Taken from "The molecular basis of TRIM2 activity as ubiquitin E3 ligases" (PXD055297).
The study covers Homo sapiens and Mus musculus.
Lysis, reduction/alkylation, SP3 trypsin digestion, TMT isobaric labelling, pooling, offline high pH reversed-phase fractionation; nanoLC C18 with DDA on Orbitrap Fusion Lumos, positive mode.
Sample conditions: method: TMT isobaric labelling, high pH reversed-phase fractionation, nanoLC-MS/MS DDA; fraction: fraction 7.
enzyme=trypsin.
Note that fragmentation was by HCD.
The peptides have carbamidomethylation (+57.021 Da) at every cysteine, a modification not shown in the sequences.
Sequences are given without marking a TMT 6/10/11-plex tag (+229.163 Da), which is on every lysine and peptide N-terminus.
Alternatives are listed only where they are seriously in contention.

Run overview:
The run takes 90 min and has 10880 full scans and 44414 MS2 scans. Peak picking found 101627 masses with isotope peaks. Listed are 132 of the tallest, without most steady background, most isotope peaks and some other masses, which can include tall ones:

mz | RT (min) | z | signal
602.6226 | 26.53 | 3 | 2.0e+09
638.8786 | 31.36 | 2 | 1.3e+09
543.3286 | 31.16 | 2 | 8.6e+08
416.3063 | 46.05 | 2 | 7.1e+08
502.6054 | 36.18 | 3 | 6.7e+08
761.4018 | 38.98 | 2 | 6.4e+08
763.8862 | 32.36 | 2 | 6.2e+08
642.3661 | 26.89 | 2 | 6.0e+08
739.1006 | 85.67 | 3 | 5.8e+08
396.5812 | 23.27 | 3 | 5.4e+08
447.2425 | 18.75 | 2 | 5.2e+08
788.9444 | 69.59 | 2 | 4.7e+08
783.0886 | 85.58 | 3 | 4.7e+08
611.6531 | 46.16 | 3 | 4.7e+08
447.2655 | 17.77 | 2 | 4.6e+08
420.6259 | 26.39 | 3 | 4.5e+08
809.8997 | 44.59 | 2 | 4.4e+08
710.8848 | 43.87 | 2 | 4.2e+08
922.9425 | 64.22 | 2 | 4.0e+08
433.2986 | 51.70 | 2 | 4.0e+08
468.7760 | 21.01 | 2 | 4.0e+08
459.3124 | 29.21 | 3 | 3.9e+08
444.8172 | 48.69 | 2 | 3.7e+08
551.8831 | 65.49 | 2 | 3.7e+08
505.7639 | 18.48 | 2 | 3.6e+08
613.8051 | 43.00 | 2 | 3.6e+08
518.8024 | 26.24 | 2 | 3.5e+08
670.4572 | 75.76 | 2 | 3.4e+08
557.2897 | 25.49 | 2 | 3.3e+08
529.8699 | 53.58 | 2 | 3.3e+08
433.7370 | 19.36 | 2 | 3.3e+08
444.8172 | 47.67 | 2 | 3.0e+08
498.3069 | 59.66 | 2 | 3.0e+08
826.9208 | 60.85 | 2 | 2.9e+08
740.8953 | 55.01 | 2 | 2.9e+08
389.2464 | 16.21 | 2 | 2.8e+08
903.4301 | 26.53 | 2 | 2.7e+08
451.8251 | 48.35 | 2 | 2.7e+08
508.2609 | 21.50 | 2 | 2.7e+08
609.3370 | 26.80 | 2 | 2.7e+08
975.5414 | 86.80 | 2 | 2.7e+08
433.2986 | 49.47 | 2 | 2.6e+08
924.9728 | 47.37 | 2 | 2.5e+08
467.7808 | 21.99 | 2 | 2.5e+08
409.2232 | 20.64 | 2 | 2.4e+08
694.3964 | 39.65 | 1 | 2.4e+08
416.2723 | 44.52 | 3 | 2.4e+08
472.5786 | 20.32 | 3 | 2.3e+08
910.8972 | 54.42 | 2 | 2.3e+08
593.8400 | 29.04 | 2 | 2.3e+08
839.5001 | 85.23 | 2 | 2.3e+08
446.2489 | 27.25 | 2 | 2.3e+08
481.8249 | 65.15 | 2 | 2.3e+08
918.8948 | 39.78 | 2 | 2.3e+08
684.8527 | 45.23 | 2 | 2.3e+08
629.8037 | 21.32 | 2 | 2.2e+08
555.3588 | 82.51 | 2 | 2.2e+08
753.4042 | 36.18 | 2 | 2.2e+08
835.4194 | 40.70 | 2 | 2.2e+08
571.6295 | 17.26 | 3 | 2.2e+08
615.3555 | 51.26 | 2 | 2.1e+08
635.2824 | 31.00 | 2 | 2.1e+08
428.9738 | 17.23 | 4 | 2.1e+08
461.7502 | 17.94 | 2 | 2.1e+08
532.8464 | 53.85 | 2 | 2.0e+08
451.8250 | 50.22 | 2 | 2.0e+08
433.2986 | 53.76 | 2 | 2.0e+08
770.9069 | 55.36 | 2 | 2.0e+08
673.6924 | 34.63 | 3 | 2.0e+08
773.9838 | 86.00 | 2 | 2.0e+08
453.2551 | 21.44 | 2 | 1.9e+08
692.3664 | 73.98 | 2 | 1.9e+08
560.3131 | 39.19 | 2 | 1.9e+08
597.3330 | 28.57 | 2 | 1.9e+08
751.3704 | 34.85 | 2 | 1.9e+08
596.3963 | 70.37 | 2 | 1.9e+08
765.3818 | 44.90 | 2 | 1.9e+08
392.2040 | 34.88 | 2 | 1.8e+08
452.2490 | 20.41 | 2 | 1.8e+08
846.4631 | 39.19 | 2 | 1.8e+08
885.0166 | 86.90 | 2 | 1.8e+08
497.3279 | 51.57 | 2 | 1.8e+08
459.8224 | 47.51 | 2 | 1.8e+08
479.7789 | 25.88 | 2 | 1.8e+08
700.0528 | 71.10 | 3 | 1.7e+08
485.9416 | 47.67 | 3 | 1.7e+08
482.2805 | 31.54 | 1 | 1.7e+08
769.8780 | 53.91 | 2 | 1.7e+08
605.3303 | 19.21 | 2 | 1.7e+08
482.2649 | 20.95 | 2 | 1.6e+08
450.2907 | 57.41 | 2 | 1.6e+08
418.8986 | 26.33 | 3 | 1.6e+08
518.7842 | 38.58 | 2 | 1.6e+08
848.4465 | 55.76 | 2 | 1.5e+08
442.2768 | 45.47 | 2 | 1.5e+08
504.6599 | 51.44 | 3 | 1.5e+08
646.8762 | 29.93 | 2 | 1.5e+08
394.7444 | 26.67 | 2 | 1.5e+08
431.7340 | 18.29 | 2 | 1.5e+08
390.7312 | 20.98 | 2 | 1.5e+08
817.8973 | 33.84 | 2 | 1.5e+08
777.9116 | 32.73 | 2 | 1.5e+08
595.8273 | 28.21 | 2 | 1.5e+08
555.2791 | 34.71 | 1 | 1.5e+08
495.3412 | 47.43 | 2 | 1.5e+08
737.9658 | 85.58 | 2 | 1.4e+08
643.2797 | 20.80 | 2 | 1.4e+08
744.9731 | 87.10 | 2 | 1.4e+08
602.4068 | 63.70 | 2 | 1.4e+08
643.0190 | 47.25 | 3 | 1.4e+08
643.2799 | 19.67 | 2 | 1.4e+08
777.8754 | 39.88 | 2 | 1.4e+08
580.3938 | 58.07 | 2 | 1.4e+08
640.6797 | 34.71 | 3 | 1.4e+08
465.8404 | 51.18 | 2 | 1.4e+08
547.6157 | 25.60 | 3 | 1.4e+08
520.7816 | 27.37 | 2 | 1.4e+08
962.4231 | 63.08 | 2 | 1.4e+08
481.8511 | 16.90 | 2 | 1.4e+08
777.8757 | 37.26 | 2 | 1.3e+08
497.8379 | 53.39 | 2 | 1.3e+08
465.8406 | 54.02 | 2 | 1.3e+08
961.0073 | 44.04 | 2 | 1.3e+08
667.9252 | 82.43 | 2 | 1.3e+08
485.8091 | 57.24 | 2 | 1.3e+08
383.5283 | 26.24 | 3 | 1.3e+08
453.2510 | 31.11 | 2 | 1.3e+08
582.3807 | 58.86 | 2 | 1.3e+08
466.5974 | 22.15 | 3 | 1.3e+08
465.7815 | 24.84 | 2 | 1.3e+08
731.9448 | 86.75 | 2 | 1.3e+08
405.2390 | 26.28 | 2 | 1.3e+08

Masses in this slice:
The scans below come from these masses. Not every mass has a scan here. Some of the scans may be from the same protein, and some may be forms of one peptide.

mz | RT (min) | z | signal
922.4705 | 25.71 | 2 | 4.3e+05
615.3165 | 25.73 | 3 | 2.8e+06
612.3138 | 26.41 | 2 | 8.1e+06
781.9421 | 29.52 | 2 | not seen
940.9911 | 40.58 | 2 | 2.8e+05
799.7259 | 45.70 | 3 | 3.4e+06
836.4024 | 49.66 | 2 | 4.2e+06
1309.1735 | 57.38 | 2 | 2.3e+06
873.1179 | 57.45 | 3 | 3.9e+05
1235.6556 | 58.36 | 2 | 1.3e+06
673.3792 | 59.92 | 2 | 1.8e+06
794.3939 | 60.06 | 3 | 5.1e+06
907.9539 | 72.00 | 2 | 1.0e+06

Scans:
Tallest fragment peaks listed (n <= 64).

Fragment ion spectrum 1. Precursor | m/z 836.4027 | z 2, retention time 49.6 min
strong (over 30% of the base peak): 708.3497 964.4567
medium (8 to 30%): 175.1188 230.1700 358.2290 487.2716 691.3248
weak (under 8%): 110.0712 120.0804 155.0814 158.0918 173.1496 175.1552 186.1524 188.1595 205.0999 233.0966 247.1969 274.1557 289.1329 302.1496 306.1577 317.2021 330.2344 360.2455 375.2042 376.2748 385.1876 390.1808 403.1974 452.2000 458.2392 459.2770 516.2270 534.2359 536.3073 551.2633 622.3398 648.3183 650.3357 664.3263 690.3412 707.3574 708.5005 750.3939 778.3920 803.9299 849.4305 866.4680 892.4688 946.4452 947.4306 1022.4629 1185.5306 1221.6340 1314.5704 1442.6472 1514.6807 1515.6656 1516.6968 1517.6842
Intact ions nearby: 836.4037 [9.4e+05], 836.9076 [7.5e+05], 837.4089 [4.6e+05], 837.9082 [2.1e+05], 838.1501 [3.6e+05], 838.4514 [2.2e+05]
First choice: QEYGAADPGFTMR
Est. probability: 99%
From: Leucine-rich repeat and calponin homology domain-containing protein 2 (Lrch2, Q3UMG5)
Peak labels: y6 (708.3497), b7 (964.4567), intact tag (230.1700), b2 (487.2716), b1 (358.2290), y1 (175.1188), y6-NH3 (691.3248), a1 (330.2344), b4 (707.3574), b5 (778.3920), b3 (650.3357), a2 (459.2770), b6 (849.4305), PG internal (155.0814), PGFT internal (403.1974), PGF internal (302.1496), y2-NH3 (289.1329), a5 (750.3939), a3 (622.3398), imm. F (120.0804), y2 (306.1577), b7-NH3 (947.4306), y11 (1185.5306), TM-CO internal (205.0999), y3-NH3 (390.1808), PGFTM internal (534.2359), y10 (1022.4629), y1-NH3 (158.0918), TM internal (233.0966), b7-H2O (946.4452), y12 (1314.5704)

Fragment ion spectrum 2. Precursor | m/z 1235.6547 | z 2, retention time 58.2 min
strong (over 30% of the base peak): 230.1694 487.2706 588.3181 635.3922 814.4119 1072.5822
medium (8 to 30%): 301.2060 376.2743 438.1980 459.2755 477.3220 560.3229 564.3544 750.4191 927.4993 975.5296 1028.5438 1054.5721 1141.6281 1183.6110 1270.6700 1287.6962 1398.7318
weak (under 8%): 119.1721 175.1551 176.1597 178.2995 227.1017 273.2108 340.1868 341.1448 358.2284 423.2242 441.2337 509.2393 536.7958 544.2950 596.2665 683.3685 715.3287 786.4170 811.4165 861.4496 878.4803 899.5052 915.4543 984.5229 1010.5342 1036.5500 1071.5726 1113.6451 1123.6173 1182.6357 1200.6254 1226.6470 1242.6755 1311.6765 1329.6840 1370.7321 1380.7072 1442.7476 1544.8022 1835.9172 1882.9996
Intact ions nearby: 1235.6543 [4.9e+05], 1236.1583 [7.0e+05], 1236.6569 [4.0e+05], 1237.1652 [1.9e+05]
First choice: AGETPELTLEQPPQDASTK
Est. probability: 99%
From: Apoptosis regulator BAX (Bax, Q07813)
Peak labels: y8 (1072.5822), b3 (487.2706), b4 (588.3181), y4 (635.3922), intact tag (230.1694), b6 (814.4119), b11 (1398.7318), b10 (1270.6700), b8 (1028.5438), y7 (975.5296), b7 (927.4993), y1 (376.2743), a4 (560.3229), y3 (564.3544), a3 (459.2755), y2 (477.3220), y5 (750.4191), y9-NH3 (1183.6110), b1 (301.2060), PPQD internal (438.1980), b9 (1141.6281), y8-H2O (1054.5721), a6 (786.4170), b2 (358.2284), a10 (1242.6755), a1 (273.2108), y6 (878.4803), parent-H2O^2 (1226.6470), b9-H2O (1123.6173), a7 (899.5052), b8-H2O (1010.5342), PE internal (227.1017), y10 (1329.6840), PEL internal (340.1868), PQD internal (341.1448), a11 (1370.7321), y9-H2O (1182.6357), b11-H2O (1380.7072), TPEL internal (441.2337), y10-H2O (1311.6765), y6-NH3 (861.4496), PPQDAS internal (596.2665), y15 (1882.9996), b15 (1835.9172)

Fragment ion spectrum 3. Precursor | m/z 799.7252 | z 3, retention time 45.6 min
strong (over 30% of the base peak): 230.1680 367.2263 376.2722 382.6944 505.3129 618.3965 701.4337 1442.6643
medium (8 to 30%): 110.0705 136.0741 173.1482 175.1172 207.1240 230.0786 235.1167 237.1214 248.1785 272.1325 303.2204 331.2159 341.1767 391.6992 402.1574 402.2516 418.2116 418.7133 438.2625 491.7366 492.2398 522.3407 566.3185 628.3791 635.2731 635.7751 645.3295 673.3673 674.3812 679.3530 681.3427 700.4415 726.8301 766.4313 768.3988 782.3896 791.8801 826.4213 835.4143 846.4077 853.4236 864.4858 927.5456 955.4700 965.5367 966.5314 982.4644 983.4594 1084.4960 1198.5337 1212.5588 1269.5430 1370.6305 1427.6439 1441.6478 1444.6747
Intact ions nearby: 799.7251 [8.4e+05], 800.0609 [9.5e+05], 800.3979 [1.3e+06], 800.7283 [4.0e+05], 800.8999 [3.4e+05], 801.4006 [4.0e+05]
First choice: HAQDTAEGDDVTYM(ox)LEK
Est. probability: 99%
From: CTTNBP2 N-terminal-like protein (Cttnbp2nl, Q99LJ0)
Peak labels: intact tag (230.1680), y2 (505.3129), y1 (376.2722), y3 (618.3965), y4-CH4SO (701.4337), b5-H2O^2 (382.6944), b1 (367.2263), b10 (1269.5430), b10^2+i (635.7751), b4 (681.3427), b6 (853.4236), b2 (438.2625), b10^2 (635.2731), b4^2 (341.1767), b5 (782.3896), b3 (566.3185), imm. Y (136.0741), b5^2 (391.6992), b7^2+i (492.2398), b7^2 (491.7366), b6-H2O^2+i (418.7133), b6-H2O^2 (418.2116), y6-CH4SO (965.5367), b7 (982.4644), imm. H (110.0705), b6-H2O (835.4143)

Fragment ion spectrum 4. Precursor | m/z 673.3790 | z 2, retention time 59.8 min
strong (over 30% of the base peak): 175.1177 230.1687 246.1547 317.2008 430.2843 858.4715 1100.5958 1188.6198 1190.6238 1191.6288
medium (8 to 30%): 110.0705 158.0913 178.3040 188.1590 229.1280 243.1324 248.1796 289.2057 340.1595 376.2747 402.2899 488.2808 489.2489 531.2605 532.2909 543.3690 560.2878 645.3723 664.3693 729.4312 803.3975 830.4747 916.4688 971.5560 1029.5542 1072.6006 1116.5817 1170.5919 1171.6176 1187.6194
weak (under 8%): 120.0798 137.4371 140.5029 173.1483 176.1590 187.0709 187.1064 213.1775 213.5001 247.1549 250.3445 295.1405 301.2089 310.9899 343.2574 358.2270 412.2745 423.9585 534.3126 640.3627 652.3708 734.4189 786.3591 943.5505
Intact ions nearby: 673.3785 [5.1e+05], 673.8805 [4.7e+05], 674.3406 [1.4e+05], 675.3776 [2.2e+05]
First choice: SILEGELEAR
Est. probability: 99%
From: CTTNBP2 N-terminal-like protein (Cttnbp2nl, Q99LJ0)
Peak labels: y2 (246.1547), intact tag (230.1687), b6 (858.4715), y1 (175.1177), b1 (317.2008), b2 (430.2843), b8 (1100.5958), y4 (488.2808), b3 (543.3690), y8 (916.4688), b7 (971.5560), b5 (729.4312), y9 (1029.5542), parent-H2O^2 (664.3693), y2-NH3 (229.1280), y1-NH3 (158.0913), a6 (830.4747), a2 (402.2899), a1 (289.2057), LE internal (243.1324), a8 (1072.6006), y7-NH3 (786.3591), EG internal (187.0709), b2-H2O (412.2745)

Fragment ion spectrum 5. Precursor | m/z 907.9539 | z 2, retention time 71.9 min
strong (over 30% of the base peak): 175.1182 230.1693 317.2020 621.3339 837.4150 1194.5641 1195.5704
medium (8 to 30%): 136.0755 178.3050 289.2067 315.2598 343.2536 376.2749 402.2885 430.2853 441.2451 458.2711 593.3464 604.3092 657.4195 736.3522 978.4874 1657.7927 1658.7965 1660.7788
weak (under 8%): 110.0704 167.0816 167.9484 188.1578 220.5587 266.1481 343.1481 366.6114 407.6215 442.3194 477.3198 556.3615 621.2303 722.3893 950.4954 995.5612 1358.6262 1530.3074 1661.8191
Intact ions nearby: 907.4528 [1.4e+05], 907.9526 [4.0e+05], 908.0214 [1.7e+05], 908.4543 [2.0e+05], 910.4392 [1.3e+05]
First choice: SLYEDLEDYPSVR
Est. probability: 99%
From: von Hippel-Lindau disease tumor suppressor (Vhl, P40338)
Peak labels: y5 (621.3339), intact tag (230.1693), b8+i (1195.5704), b5 (837.4150), y1 (175.1182), b1 (317.2020), b8 (1194.5641), y4 (458.2711), b2 (430.2853), y4-NH3 (441.2451), a2 (402.2885), y8 (978.4874), b3 (593.3464), imm. Y (136.0755), a1 (289.2067), y6 (736.3522), y5-NH3 (604.3092), b6 (950.4954), b4 (722.3893)

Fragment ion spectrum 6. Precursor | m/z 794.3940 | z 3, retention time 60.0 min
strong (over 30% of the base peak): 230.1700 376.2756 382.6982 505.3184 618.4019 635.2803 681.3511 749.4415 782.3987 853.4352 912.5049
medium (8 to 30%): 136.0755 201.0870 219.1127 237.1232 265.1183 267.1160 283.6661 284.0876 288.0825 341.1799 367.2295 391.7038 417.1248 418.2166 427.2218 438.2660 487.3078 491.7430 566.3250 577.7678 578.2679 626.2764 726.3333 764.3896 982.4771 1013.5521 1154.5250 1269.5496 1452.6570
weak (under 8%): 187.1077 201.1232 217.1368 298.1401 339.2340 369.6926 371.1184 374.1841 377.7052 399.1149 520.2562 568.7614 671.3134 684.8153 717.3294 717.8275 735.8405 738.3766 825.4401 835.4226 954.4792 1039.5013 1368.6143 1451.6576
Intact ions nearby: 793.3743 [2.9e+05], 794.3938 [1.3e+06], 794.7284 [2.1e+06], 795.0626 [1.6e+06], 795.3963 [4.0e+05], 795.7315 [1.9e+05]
Compared with scan 3, this peptide measures about 15.99 Da lighter. Shared peaks include that scan's b6, b7, b7^2, b10, b10^2, y1, y2 and y3.
First choice: HAQDTAEGDDVTYMLEK
Est. probability: 99%
From: CTTNBP2 N-terminal-like protein (Cttnbp2nl, Q99LJ0)
Peak labels: y2 (505.3184), y3 (618.4019), y1 (376.2756), b10^2 (635.2803), y4 (749.4415), b5-H2O^2 (382.6982), intact tag (230.1700), b6 (853.4352), b4 (681.3511), y5 (912.5049), b5 (782.3987), b1 (367.2295), b10 (1269.5496), b5^2 (391.7038), y6 (1013.5521), b7^2 (491.7430), b7 (982.4771), b3 (566.3250), b12-H2O^2 (726.3333), b2 (438.2660), b4^2 (341.1799), b6-H2O^2 (418.2166), imm. Y (136.0755), TY-CO internal (237.1232), b6^2 (427.2218), b9^2+i (578.2679), b9^2 (577.7678), b10-H2O^2 (626.2764), TY internal (265.1183), EGDD internal (417.1248), b9 (1154.5250), b3^2 (283.6661), b12-H2O+i (1452.6570), y2-H2O (487.3078), GDD internal (288.0825), b5-H2O (764.3896), AE internal (201.0870), b8^2 (520.2562), b6-H2O (835.4226), b8 (1039.5013), b12-H2O (1451.6576), a1 (339.2340), b11 (1368.6143), a6 (825.4401), b9-H2O^2 (568.7614), VT internal (201.1232), a7 (954.4792), b11^2 (684.8153)

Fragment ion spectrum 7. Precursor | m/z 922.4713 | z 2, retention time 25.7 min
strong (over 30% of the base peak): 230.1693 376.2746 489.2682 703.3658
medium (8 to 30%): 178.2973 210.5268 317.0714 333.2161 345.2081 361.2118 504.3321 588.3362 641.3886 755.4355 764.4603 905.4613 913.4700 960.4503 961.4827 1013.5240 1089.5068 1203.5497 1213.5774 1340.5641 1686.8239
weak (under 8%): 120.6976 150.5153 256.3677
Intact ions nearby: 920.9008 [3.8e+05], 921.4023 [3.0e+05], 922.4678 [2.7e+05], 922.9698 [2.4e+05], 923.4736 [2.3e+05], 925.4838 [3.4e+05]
First choice: MQVDQEEGGHQK
Est. probability: 99%
From: Heat shock 70 kDa protein 4L (Hspa4l, P48722)
Peak labels: intact tag (230.1693), b4 (703.3658), b2 (489.2682), y1 (376.2746), b1 (361.2118), y2 (504.3321), a1 (333.2161), y5 (755.4355), y3 (641.3886), b7 (1089.5068), b3 (588.3362), y7 (1013.5240), b9 (1203.5497), parent-H2O^2 (913.4700)

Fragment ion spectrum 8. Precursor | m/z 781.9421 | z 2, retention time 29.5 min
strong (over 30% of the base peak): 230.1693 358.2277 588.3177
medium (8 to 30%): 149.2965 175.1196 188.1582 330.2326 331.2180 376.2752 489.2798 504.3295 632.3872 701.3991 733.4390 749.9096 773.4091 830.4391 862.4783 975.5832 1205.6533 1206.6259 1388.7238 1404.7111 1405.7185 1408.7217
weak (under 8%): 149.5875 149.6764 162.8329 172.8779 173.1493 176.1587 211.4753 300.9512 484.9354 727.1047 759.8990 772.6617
First choice: QTELETQQK
Est. probability: 99%
From: Glutamate rich 1 (Erich1, E9PY43)
Peak labels: intact tag (230.1693), b1 (358.2277), b3 (588.3177), y1 (376.2752), y4 (733.4390), y5 (862.4783), a1 (330.2326), b5 (830.4391), b4 (701.3991), y8 (1205.6533), y2 (504.3295), y3 (632.3872)

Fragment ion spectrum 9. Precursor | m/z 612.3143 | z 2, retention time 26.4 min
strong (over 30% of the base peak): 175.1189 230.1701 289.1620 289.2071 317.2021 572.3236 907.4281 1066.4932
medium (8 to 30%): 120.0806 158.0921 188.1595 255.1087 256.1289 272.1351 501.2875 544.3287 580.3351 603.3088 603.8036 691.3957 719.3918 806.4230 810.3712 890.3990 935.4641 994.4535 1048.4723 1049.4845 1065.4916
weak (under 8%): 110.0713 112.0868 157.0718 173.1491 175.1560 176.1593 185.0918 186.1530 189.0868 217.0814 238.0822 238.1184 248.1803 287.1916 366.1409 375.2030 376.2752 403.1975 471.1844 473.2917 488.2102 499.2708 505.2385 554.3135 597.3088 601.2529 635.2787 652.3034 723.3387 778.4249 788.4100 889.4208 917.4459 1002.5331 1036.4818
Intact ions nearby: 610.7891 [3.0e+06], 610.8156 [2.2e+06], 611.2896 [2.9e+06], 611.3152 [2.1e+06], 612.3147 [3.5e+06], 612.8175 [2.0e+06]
First choice: SPSAFSENR
Est. probability: 99%
From: Rab11 family-interacting protein 2 (Rab11fip2, G3XA57)
Peak labels: intact tag (230.1701), y8 (907.4281), y2 (289.1620), b1 (317.2021), y1 (175.1189), b4 (572.3236), a1 (289.2071), y2-NH3 (272.1351), b5 (719.3918), b7 (935.4641), b6 (806.4230), parent-NH3^2 (603.8036), imm. F (120.0806), a4 (544.3287), parent-H2O^2 (603.3088), b3 (501.2875), y1-NH3 (158.0921), y8-NH3 (890.3990), a5 (691.3957), y7 (810.3712), PSA internal (256.1289), y6 (723.3387), y5 (652.3034), y4 (505.2385), PSA-H2O internal (238.1184), b6-H2O (788.4100), PSAF internal (403.1975), PS internal (185.0918), imm. R-NH3 (112.0868), y8-H2O (889.4208), SE internal (217.0814), a6 (778.4249), y4-NH3 (488.2102), y5-NH3 (635.2787), a3 (473.2917), b4-H2O (554.3135), SE-CO internal (189.0868)

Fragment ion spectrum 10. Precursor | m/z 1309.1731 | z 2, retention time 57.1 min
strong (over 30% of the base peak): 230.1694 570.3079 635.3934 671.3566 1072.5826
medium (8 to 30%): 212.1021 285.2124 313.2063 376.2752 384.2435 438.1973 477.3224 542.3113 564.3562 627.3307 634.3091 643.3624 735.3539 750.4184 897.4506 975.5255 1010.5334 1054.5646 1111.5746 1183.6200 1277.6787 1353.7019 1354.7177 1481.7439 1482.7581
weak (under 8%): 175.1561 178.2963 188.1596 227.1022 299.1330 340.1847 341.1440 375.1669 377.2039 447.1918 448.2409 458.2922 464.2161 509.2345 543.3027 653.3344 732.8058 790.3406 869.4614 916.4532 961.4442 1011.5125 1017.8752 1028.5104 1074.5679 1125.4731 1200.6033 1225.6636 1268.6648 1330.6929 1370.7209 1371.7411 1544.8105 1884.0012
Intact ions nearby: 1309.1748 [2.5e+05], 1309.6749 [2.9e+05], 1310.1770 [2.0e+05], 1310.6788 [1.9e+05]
Against scan 2, the neutral mass is about 147.04 Da heavier. Shared peaks include that scan's y1, y2, y3, y4, y5, y7 and y8. Moved by the same mass: that scan's b1 to 448.2409 (b2 here), b3 to 634.3091 (b4 here), b4 to 735.3539 (b5 here), b6 to 961.4442 (b7 here).
First choice: M(ox)AGETPELTLEQPPQDASTK
Est. probability: 99%
From: Apoptosis regulator BAX (Bax, Q07813)
Peak labels: y8 (1072.5826), intact tag (230.1694), y4 (635.3934), b4-CH4SO (570.3079), b5-CH4SO (671.3566), y7 (975.5255), b7-CH4SO (897.4506), y1 (376.2752), y3 (564.3562), y2 (477.3224), y9-NH3 (1183.6200), b5 (735.3539), PPQD internal (438.1973), b4 (634.3091), b8-CH4SO (1010.5334), b9-CH4SO (1111.5746), b11-CH4SO (1353.7019), y5 (750.4184), b2-CH4SO (384.2435), y8-H2O (1054.5646), b1 (377.2039), b7 (961.4442), PPQDA internal (509.2345), PQD internal (341.1440), PEL internal (340.1847), b2 (448.2409)

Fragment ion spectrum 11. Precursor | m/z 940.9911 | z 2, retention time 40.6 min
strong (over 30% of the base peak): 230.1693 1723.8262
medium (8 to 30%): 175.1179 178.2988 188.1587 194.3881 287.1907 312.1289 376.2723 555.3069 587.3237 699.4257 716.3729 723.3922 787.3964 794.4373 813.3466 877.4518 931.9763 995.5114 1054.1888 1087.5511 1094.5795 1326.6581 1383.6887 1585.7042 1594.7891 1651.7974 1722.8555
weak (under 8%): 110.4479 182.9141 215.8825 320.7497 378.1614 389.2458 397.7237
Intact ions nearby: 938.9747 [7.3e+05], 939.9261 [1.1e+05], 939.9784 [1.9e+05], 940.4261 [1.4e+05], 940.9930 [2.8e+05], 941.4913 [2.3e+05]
First choice: GPGGGPAASGGVAEGIANGR
Est. probability: 50%
Other contenders: GPGGGPAASGGVAEGLANGR (50%)
Leucine and isoleucine cannot be told apart here.
From: Storkhead-box protein 2 (Stox2, Q499E5)
Peak labels (top candidate): intact tag (230.1693), y6 (587.3237), b1 (287.1907), y12 (1087.5511), b8 (794.4373), b11 (995.5114), b7 (723.3922), b12 (1094.5795), parent-H2O^2 (931.9763), y15 (1326.6581), b5 (555.3069), y19 (1594.7891), y16 (1383.6887), y7 (716.3729), y1 (175.1179), y8 (787.3964)

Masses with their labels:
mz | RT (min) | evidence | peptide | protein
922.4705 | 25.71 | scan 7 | MQVDQEEGGHQK | Hspa4l
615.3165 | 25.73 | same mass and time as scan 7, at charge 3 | MQVDQEEGGHQK | Hspa4l
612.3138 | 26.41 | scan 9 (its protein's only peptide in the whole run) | SPSAFSENR | Rab11fip2 (rests on one peptide)
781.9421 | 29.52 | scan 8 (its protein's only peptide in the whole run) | QTELETQQK | Erich1 (rests on one peptide)
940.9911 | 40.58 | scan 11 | GPGGGPAASGGVAEGIANGR (I or L uncertain) | Stox2
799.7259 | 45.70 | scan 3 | HAQDTAEGDDVTYM(ox)LEK | Cttnbp2nl
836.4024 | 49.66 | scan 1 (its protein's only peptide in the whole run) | QEYGAADPGFTMR | Lrch2 (rests on one peptide)
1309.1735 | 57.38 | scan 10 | M(ox)AGETPELTLEQPPQDASTK | Bax
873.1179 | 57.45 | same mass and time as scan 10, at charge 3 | M(ox)AGETPELTLEQPPQDASTK | Bax
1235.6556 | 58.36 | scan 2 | AGETPELTLEQPPQDASTK | Bax
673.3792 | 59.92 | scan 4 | SILEGELEAR | Cttnbp2nl
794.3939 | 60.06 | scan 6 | HAQDTAEGDDVTYMLEK | Cttnbp2nl
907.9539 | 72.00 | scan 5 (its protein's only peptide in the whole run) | SLYEDLEDYPSVR | Vhl (rests on one peptide)

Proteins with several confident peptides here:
- Scans 2 and 10: 2 peptides of Apoptosis regulator BAX (Bax, Q07813). These scans cover residues 38-57 of its 192 residues.
- Scans 3, 4 and 6: 2 peptides of CTTNBP2 N-terminal-like protein (Cttnbp2nl, Q99LJ0). These scans cover residues 16-25 and 122-138 of its 638 residues.